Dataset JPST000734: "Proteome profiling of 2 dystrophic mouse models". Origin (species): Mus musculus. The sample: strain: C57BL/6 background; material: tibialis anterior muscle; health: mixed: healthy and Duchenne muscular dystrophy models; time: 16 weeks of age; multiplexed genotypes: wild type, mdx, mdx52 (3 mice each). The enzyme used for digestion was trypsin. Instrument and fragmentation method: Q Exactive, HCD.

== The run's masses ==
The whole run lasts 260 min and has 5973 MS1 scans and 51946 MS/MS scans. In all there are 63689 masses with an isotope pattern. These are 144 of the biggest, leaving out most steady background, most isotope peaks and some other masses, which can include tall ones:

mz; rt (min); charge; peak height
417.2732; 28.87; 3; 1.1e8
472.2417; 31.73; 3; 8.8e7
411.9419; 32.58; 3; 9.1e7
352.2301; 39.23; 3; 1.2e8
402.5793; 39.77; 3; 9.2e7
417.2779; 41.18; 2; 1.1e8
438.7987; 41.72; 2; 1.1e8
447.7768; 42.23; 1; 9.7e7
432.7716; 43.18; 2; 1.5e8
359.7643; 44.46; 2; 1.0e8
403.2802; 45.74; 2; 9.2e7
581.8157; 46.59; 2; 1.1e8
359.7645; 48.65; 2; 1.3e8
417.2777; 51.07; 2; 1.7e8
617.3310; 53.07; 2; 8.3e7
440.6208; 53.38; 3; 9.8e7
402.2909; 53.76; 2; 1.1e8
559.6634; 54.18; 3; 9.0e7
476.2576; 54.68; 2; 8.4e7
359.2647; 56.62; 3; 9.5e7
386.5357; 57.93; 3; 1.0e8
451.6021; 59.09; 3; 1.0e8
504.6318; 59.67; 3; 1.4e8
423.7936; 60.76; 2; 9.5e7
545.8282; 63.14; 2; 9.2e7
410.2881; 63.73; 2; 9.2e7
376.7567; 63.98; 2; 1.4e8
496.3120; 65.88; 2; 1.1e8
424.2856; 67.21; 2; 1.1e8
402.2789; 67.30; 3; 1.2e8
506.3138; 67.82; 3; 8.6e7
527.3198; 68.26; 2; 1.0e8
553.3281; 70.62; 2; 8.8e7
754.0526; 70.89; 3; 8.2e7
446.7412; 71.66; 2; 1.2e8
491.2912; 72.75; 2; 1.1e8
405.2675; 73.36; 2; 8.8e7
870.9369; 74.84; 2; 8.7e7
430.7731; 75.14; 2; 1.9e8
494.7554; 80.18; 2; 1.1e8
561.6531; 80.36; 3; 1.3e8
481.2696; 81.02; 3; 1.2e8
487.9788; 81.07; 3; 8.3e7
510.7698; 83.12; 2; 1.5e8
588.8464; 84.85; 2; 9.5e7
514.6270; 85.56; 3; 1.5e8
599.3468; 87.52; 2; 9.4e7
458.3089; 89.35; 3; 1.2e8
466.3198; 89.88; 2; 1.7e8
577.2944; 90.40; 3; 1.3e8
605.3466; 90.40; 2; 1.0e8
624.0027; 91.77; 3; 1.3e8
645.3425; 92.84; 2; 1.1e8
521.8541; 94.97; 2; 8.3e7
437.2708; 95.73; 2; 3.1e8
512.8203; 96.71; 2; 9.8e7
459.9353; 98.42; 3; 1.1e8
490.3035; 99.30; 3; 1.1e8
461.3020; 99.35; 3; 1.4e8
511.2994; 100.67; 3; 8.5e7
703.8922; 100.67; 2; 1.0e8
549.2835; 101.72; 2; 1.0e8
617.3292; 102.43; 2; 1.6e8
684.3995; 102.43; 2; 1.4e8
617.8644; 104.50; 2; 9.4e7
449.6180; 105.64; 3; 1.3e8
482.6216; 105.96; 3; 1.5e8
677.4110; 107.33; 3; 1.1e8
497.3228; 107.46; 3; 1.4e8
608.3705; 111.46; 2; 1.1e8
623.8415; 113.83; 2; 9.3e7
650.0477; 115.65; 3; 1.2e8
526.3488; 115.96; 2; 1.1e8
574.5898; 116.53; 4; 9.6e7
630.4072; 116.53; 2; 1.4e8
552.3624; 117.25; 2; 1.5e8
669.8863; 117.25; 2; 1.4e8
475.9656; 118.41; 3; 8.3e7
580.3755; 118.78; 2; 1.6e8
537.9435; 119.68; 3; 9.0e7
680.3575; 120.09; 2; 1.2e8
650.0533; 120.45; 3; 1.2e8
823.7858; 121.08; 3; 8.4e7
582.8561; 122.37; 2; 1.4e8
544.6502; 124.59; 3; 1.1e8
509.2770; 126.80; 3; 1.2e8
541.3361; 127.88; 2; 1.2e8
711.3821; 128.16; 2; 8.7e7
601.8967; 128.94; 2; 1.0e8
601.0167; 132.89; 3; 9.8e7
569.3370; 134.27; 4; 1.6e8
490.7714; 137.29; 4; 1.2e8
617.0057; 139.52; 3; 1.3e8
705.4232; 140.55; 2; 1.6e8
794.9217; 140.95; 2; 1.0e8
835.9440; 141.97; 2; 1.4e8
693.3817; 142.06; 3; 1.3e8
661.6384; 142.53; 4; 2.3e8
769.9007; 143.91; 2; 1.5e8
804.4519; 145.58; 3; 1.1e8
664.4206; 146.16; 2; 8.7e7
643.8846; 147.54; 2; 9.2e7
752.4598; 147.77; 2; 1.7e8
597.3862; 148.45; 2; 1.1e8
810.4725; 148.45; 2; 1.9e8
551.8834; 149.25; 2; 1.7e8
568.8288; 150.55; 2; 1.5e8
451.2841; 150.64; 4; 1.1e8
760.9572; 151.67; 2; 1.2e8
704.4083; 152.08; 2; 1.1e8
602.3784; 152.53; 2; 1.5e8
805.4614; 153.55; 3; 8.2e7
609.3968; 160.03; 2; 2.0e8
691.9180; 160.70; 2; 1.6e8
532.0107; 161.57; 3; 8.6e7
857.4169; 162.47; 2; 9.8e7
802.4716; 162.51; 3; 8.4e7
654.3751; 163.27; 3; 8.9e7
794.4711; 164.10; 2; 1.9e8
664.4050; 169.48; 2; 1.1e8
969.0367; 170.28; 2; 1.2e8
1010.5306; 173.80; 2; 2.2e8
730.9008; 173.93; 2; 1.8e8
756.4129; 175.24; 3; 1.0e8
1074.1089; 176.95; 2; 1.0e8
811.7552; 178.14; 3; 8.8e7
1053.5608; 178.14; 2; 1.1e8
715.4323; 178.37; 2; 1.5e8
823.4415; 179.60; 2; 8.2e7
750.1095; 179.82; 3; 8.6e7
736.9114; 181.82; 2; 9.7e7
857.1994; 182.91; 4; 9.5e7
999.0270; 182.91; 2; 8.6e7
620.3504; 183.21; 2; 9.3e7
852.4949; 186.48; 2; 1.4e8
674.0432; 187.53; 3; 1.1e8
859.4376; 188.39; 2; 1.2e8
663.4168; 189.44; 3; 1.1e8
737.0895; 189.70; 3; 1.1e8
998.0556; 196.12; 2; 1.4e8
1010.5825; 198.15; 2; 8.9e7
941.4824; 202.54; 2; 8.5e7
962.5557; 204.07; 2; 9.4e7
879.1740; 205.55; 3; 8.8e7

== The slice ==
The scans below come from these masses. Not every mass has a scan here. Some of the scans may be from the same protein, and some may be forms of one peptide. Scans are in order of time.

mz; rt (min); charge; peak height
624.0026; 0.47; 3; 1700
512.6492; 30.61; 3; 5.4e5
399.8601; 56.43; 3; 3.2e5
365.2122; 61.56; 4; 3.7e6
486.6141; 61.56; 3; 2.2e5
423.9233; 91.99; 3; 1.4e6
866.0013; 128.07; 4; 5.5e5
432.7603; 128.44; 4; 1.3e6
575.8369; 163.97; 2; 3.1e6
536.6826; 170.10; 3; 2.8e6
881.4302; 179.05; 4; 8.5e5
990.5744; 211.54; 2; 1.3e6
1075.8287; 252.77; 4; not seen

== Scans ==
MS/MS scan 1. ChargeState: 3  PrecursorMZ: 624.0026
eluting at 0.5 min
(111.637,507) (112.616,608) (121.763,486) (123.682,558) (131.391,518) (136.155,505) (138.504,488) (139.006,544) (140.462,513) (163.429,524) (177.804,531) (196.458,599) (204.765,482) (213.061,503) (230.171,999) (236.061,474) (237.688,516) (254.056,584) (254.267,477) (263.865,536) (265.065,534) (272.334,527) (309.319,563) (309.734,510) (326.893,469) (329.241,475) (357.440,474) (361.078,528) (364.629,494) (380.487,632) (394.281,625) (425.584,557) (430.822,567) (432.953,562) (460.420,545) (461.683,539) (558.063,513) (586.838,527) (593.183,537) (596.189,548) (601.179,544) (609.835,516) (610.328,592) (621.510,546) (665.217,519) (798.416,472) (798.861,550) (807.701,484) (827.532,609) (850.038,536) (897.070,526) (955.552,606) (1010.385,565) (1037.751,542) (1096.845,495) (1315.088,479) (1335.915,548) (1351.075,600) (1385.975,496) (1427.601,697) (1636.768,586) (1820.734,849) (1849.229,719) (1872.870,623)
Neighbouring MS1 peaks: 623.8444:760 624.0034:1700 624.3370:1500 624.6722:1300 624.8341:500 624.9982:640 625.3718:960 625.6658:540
Shortlist: no reliable match

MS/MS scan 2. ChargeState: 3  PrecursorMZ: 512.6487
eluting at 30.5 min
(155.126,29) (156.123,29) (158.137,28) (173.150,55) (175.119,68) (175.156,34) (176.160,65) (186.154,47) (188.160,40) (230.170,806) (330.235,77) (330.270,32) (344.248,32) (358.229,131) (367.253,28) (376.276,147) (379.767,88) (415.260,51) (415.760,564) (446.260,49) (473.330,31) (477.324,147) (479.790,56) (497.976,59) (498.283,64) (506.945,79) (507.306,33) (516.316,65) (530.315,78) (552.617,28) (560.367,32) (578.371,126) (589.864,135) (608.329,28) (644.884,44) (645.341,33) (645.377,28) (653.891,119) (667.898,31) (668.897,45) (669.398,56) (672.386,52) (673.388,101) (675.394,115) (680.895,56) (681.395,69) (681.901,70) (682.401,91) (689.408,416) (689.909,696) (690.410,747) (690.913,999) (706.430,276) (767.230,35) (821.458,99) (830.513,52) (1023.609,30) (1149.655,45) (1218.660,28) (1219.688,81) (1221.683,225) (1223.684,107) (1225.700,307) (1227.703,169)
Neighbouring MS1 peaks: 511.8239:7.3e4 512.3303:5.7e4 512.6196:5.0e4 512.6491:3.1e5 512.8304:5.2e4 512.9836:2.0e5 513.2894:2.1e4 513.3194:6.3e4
Shortlist:
* [+229.1629]-QK[+229.1629]DQTTK[+229.1629]	almost certain, 99%
Fragment annotation:
230.170 tag ion
330.235 a1
358.229 b1
376.276 y1
415.760 b3^2
477.324 y2
479.790 b4^2
530.315 b5^2
560.367 y3-H2O
578.371 y3
589.864 y6^2
689.408 y4-NH3
706.430 y4
821.458 y5
830.513 b3

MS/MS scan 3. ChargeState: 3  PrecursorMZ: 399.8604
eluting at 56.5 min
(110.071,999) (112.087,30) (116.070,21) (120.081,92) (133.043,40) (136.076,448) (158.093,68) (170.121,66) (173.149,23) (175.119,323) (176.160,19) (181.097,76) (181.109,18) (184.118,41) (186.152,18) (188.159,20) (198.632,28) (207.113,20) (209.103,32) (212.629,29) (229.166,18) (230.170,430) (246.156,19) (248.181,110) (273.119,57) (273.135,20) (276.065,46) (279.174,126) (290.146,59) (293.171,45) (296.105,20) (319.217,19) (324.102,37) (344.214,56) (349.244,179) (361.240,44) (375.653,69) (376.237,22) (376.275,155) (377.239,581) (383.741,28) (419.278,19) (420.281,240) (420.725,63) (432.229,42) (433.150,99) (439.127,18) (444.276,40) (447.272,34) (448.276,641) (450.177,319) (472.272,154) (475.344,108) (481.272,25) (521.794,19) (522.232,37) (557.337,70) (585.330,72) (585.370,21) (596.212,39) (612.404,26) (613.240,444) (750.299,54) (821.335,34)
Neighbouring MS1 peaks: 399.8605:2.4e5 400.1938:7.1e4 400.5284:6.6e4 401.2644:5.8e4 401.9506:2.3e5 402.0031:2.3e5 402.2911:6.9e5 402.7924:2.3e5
Shortlist:
* [+229.1629]-FAHYC[+57.0215]DR	almost certain, 99%
Fragment annotation:
110.071 Imm-H
112.087 Imm-R-NH3
120.081 Imm-F
133.043 Imm-C(cam)
136.076 Imm-Y
158.093 y1-NH3
175.119 y1
181.109 int AH-CO
209.103 int AH
230.170 tag ion
273.119 y2-NH3
276.065 int C[+57.0215]D
290.146 y2
293.171 b3^2
296.105 int YC[+57.0215]-CO
324.102 int YC[+57.0215]
349.244 a1
375.653 y5^2
377.239 b1
420.281 a2
433.150 y3-NH3
439.127 int YC[+57.0215]D
448.276 b2
450.177 y3
557.337 a3
585.330 b3
596.212 y4-NH3
613.240 y4
750.299 y5
821.335 y6

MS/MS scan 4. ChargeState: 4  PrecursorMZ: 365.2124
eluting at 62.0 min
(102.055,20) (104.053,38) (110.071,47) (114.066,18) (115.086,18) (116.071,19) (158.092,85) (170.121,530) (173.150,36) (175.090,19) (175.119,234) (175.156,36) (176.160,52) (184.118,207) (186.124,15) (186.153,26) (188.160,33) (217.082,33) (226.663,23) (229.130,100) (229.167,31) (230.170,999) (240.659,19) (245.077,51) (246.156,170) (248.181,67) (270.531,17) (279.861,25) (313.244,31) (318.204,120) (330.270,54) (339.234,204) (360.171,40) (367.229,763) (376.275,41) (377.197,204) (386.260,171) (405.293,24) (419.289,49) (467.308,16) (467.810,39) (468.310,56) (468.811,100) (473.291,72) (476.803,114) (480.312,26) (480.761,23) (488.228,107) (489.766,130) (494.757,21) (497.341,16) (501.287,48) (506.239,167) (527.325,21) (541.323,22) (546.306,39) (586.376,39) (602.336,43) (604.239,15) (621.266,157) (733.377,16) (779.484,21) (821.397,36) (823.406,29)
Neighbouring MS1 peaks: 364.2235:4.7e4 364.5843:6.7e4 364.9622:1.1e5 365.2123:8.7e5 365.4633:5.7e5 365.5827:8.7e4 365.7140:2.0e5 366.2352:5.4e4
Shortlist:
* [+229.1629]-HLK[+229.1629]DEMAR	almost certain, 99%
Fragment annotation:
102.055 Imm-E
104.053 Imm-M
110.071 Imm-H
158.092 y1-NH3
175.119 y1
184.118 b1^2
217.082 int DE-CO
229.130 y2-NH3
230.170 tag ion
240.659 b2^2
245.077 int DE
246.156 y2
279.861 b3^3
318.204 b4^3
339.234 a1
360.171 y3-NH3
367.229 b1
377.197 y3
419.289 b3^2
473.291 int K[+229.1629]D
476.803 b4^2
480.312 b2
480.761 y6-H2O^2
488.228 y4-H2O
489.766 y6^2
506.239 y4
541.323 b5^2
546.306 y7^2
586.376 int LK[+229.1629]D
602.336 int K[+229.1629]DE
604.239 y5-NH3
621.266 y5
733.377 int K[+229.1629]DEM

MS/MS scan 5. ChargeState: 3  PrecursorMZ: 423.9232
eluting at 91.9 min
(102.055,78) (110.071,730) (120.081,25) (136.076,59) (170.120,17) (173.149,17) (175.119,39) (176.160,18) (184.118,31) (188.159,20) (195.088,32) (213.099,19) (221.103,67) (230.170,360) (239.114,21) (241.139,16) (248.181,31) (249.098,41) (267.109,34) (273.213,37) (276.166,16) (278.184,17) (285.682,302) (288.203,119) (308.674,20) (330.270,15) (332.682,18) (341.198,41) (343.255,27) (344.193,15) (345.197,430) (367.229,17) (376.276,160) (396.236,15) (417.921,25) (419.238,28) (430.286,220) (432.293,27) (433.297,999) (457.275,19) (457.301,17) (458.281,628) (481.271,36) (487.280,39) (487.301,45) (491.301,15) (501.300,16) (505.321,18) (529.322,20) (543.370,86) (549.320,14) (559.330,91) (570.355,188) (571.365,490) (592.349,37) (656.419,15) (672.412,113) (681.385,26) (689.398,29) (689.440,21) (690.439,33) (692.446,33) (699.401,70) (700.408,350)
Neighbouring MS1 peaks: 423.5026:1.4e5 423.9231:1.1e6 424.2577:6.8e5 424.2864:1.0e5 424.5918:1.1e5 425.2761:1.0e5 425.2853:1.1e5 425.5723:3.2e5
Shortlist:
* [+229.1629]-DLLEHGK[+229.1629]	almost certain, 99%
Fragment annotation:
102.055 Imm-E
110.071 Imm-H
195.088 int HG
230.170 tag ion
239.114 int EH-CO
249.098 int EH-H2O
267.109 int EH
285.682 y3^2
341.198 y4-H2O^2
345.197 b1
376.276 y1
417.921 parent-H2O^3
419.238 b5^2
430.286 a2
433.297 y2
458.281 b2
543.370 a3
570.355 y3
571.365 b3
672.412 a4
681.385 y4-H2O
699.401 y4
700.408 b4

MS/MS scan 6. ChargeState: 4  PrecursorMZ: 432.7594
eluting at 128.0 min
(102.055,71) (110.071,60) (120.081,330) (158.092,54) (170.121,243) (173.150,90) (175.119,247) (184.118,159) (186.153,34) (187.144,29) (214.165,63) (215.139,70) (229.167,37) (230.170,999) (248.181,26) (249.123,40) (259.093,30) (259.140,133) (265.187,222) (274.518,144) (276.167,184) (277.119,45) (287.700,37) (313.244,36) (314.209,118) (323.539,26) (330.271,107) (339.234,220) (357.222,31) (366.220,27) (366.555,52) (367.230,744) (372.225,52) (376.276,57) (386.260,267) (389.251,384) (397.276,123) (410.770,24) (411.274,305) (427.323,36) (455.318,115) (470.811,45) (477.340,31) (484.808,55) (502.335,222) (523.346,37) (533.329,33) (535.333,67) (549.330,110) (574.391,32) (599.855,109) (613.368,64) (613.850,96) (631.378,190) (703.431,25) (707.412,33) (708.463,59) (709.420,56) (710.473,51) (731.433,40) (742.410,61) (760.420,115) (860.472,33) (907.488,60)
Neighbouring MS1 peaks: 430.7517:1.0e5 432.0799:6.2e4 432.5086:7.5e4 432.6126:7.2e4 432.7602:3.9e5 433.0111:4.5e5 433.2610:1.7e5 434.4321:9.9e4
Shortlist:
* [+229.1629]-HPK[+229.1629]FEEILTR	almost certain, 99%
Fragment annotation:
102.055 Imm-E
110.071 Imm-H
120.081 Imm-F
158.092 y1-NH3
175.119 y1
184.118 b1^2
187.144 int LT-CO
215.139 int LT
230.170 tag ion
249.123 int FE-CO
259.093 int EE
259.140 y2-NH3
274.518 b3^3
276.167 y2
277.119 int FE
323.539 b4^3
339.234 a1
366.555 b5^3
367.230 b1
372.225 y3-NH3
389.251 y3
411.274 b3^2
427.323 int PK[+229.1629]-CO
455.318 int PK[+229.1629]
484.808 b4^2
502.335 y4
549.330 b5^2
613.368 y5-H2O
613.850 b6^2
631.378 y5
731.433 int PK[+229.1629]FE
742.410 y6-H2O
760.420 y6
860.472 int PK[+229.1629]FEE
907.488 y7

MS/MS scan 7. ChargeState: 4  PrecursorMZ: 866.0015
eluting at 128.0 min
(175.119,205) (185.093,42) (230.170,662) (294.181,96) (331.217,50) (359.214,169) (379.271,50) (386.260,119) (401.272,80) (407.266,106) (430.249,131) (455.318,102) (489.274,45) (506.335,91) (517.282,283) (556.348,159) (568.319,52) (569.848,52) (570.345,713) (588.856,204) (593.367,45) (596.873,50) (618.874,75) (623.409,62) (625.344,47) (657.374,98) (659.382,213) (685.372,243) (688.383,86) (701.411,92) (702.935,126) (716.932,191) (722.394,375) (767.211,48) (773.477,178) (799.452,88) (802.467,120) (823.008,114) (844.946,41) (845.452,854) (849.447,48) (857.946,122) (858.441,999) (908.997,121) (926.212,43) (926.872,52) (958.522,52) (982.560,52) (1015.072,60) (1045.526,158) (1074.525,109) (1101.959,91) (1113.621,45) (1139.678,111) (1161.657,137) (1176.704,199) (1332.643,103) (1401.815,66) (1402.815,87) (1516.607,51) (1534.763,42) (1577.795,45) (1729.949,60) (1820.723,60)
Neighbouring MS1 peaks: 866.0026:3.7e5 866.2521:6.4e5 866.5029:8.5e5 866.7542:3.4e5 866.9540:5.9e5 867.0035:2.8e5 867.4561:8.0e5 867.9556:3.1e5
Shortlist:
* [+229.1629]-EASPAPK[+229.1629]PPVLVSPSGSPQPK[+229.1629]PGPPQAR	almost certain, 99%
Fragment annotation:
175.119 y1
185.093 int SP
230.170 tag ion
294.181 int PPV
331.217 a1
359.214 b1
407.266 int PPVL
430.249 b2
455.318 int PK[+229.1629]
506.335 int PPVLV
517.282 b3
568.319 y5
570.345 b7^2
588.856 y9^2
593.367 int PPVLVS
618.874 b8^2
623.409 int PAPK[+229.1629]
625.344 y6
657.374 a5
685.372 b5
701.411 y11^2
716.932 b10^2
722.394 y7
773.477 b11^2
823.008 b12^2
908.997 y16^2
926.212 y23^3
958.522 y17^2
1015.072 y18^2
1139.678 b7
1161.657 y21^2
1176.704 y9
1401.815 y11
1402.815 y11 M+1
1729.949 y15

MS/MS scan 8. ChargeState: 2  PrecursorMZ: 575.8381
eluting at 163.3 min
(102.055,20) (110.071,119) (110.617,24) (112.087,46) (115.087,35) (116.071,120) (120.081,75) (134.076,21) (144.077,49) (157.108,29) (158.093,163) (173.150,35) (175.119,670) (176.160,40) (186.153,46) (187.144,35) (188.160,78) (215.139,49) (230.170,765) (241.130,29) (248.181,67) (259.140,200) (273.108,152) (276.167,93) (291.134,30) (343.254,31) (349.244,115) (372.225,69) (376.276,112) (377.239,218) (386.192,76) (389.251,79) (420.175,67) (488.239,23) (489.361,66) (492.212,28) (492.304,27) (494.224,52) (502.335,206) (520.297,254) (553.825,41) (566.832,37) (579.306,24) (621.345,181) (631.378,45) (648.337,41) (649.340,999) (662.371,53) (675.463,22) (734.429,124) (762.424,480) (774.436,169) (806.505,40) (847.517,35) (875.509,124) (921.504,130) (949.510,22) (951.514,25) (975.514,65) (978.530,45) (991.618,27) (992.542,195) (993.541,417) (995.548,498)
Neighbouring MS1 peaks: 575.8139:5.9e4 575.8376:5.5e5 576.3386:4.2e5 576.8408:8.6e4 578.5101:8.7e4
Relative to scan 6, this peptide measures about 577.35 Da lighter. Shared peaks include scan 6's y1, y2, y3, y4 and y5.
Shortlist:
* [+229.1629]-FE[+14.0157]EILTR	highly likely, 90%
Fragment annotation:
102.055 Imm-E
112.087 Imm-R-NH3
120.081 Imm-F
157.108 y1-H2O
158.093 y1-NH3
175.119 y1
187.144 int LT-CO
215.139 int LT
230.170 tag ion
259.140 y2-NH3
273.108 int E[+14.0157]E
276.167 y2
349.244 a1
372.225 y3-NH3
377.239 b1
386.192 int E[+14.0157]EI
389.251 y3
492.304 a2
502.335 y4
520.297 b2
566.832 parent-H2O^2
621.345 a3
631.378 y5
649.340 b3
734.429 a4
762.424 b4
774.436 y6
847.517 a5
875.509 b5

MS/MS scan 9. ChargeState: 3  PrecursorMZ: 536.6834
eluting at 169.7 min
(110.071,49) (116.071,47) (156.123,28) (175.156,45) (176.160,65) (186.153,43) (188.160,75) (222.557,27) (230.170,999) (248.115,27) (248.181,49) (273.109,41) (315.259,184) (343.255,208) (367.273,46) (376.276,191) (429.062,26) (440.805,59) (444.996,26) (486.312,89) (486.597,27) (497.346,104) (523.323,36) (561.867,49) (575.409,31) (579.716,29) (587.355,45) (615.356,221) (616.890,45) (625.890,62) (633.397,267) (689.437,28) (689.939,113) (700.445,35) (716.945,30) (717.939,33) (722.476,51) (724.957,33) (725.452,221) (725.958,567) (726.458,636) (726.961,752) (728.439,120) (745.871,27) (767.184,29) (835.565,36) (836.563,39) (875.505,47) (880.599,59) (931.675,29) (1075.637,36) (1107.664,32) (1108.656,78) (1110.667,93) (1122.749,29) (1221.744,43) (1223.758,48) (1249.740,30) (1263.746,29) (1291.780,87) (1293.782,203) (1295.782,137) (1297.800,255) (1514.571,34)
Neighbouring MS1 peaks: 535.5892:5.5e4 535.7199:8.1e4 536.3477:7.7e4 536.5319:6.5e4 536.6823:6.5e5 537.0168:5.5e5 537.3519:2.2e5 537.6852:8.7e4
Shortlist:
* [+229.1629]-IE[+14.0157]EIFK[+229.1629]K[+229.1629]	highly likely, 90%
Fragment annotation:
230.170 tag ion
315.259 a1
343.255 b1
367.273 y2^2
376.276 y1
440.805 y3^2
486.312 b2
497.346 y4^2
561.867 y5^2
587.355 a3
615.356 b3
616.890 b6^2
633.397 y6^2
700.445 a4
728.439 b4
875.505 b5
880.599 y3

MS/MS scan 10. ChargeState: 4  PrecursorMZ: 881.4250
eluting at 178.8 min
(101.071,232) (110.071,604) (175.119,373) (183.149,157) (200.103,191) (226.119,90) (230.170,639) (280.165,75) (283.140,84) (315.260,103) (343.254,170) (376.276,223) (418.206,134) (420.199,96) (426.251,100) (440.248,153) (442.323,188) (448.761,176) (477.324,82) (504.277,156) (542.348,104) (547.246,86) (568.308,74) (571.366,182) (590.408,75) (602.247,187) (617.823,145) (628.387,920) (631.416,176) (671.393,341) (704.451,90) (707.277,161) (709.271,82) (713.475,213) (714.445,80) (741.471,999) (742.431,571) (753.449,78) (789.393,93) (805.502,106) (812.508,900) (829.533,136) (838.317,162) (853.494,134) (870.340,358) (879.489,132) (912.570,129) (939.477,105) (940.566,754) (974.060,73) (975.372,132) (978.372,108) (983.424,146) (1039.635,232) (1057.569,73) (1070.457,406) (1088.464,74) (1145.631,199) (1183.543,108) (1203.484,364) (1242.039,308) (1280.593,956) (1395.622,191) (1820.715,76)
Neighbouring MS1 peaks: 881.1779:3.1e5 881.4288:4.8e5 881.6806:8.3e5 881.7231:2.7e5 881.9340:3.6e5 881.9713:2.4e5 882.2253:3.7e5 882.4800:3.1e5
Shortlist:
* [+229.1629]-LVEGLAQVPQGHC[+57.0215]EEHLDPLSIYC[+57.0215]EQDR isolated at M+1	about even, 60%
* [+229.1629]-LVEGLAQVPQ[+0.9840]GHC[+57.0215]EEHLDPLSIYC[+57.0215]EQDR	less likely, 25%
Fragment annotation, taking the likeliest candidate:
101.071 Imm-Q
110.071 Imm-H
175.119 y1
200.103 int AQ
226.119 int PQ
230.170 tag ion
283.140 int PQG
315.260 a1
343.254 b1
418.206 y3
420.199 int PQGH
442.323 b2
547.246 y4
571.366 b3
628.387 b4
707.277 y5
709.271 int PQGHC[+57.0215]E
713.475 a5
741.471 b5
812.508 b6
870.340 y6
912.570 a7
940.566 b7
983.424 y7
1039.635 b8
1070.457 y8
1183.543 y9
1242.039 y20^2
1280.593 y10
1395.622 y11

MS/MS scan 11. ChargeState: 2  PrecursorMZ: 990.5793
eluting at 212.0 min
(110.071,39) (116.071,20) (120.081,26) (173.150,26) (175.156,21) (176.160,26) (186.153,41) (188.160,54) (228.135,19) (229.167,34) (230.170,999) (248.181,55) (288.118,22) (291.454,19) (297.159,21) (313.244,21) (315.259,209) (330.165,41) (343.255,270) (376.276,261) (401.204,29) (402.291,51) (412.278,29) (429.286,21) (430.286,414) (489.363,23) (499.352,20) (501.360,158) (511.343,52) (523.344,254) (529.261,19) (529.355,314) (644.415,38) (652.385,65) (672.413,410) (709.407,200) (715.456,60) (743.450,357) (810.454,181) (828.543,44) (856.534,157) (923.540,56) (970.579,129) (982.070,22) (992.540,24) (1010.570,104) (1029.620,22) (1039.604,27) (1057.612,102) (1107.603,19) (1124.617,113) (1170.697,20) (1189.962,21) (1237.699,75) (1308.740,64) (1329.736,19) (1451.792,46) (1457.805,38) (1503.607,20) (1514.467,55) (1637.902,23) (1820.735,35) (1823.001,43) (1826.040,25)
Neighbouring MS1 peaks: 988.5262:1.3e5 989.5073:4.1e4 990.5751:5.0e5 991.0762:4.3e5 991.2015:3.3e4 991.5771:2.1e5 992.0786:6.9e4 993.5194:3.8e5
Shortlist:
* [+229.1629]-LSVE[+14.0157]ALNSLTGEFK[+229.1629]	highly likely, 90%
Fragment annotation:
120.081 Imm-F
228.135 int LN
230.170 tag ion
288.118 int TGE
315.259 a1
330.165 int SVE[+14.0157]
343.255 b1
376.276 y1
401.204 int SVE[+14.0157]A
402.291 a2
412.278 b2-H2O
430.286 b2
501.360 a3
511.343 b3-H2O
523.344 y2
529.355 b3
644.415 a4
652.385 y3
672.413 b4
709.407 y4
715.456 a5
743.450 b5
810.454 y5
828.543 a6
856.534 b6
923.540 y6
970.579 b7
982.070 parent-NH3^2
1010.570 y7
1029.620 a8
1039.604 b8-H2O
1057.612 b8
1124.617 y8
1170.697 b9
1237.699 y9
1308.740 y10
1451.792 y11
1457.805 b12
1637.902 y13

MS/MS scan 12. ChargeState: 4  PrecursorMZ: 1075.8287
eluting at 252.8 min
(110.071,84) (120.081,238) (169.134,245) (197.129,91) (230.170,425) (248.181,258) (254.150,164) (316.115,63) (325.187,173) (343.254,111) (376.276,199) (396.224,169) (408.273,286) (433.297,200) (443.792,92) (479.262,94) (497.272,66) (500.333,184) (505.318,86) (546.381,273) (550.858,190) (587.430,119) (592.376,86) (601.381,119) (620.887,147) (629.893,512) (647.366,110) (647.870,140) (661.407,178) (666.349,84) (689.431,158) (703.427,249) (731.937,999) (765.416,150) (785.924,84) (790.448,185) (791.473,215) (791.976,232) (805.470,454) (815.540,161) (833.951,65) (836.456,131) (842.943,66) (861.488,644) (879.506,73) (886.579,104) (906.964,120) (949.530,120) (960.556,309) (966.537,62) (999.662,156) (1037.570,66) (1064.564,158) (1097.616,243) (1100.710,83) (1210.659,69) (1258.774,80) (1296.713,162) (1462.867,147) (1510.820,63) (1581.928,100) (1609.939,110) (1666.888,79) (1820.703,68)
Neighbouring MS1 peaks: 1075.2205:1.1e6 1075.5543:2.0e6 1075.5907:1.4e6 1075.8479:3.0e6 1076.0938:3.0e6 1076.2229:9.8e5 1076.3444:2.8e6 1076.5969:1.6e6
Shortlist:
* [+229.1629]-K[+229.1629]LDALTTGFGFPVGAATLADEVGVDVAQHVAEDLGK[+229.1629] isolated at M+1	more likely than not, 65%
* [+229.1629]-K[+229.1629]LDALTTGFGFPVGAATLADEVGVDVAQ[+0.9840]HVAEDLGK[+229.1629]	less likely, 5%
Fragment annotation, taking the likeliest candidate:
110.071 Imm-H
120.081 Imm-F
169.134 int PV-CO
197.129 int PV
230.170 tag ion
254.150 int PVG
316.115 int ADE
325.187 int PVGA
376.276 y1
396.224 int PVGAA
408.273 b3^2
433.297 y2
443.792 b4^2
497.272 int PVGAAT
500.333 b5^2
546.381 y3
550.858 b6^2
587.430 b1
592.376 b7-H2O^2
601.381 b7^2
620.887 b8-H2O^2
629.893 b8^2
661.407 y4
703.427 b9^2
731.937 b10^2
790.448 y5
805.470 b11^2
815.540 b3
833.951 y14^2
861.488 y6
886.579 b4
960.556 y7
999.662 b5
1097.616 y8
1100.710 b6
1258.774 b8
1296.713 y10
1462.867 b10
1510.820 y12
1581.928 a11
1609.939 b11
1666.888 y14

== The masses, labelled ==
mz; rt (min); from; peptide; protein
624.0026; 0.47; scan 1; not assigned; -
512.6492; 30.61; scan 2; [+229.1629]-QK[+229.1629]DQTTK[+229.1629]; Tmod1
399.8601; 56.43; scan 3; [+229.1629]-FAHYC[+57.0215]DR; Smyd1
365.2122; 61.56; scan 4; [+229.1629]-HLK[+229.1629]DEMAR; Des
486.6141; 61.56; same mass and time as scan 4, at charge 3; [+229.1629]-HLK[+229.1629]DEMAR; Des
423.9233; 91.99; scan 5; [+229.1629]-DLLEHGK[+229.1629]; Jsrp1
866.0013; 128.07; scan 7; [+229.1629]-EASPAPK[+229.1629]PPVLVSPSGSPQPK[+229.1629]PGPPQAR; Jsrp1
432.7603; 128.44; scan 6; [+229.1629]-HPK[+229.1629]FEEILTR; Ckm
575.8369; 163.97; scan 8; [+229.1629]-FE[+14.0157]EILTR; Ckm
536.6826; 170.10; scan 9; [+229.1629]-IE[+14.0157]EIFK[+229.1629]K[+229.1629]; Ckm
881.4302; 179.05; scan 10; [+229.1629]-LVEGLAQVPQGHC[+57.0215]EEHLDPLSIYC[+57.0215]EQDR isolated at M+1 (uncertain); Trim72
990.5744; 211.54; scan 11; [+229.1629]-LSVE[+14.0157]ALNSLTGEFK[+229.1629]; Ckm
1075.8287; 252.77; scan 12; [+229.1629]-K[+229.1629]LDALTTGFGFPVGAATLADEVGVDVAQHVAEDLGK[+229.1629] isolated at M+1 (uncertain); Hadha, if the peptide is right

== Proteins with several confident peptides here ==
- Scans 5 and 7: 2 peptides of Junctional sarcoplasmic reticulum protein 1 (Jsrp1, Q3MI48). These scans cover residues 173-200 and 301-307 of its 332 residues.
- Scans 6, 8, 9 and 11: 4 peptides of Creatine kinase M-type (Ckm, P07310). These scans cover residues 157-170, 260-266 and 305-314 of its 381 residues.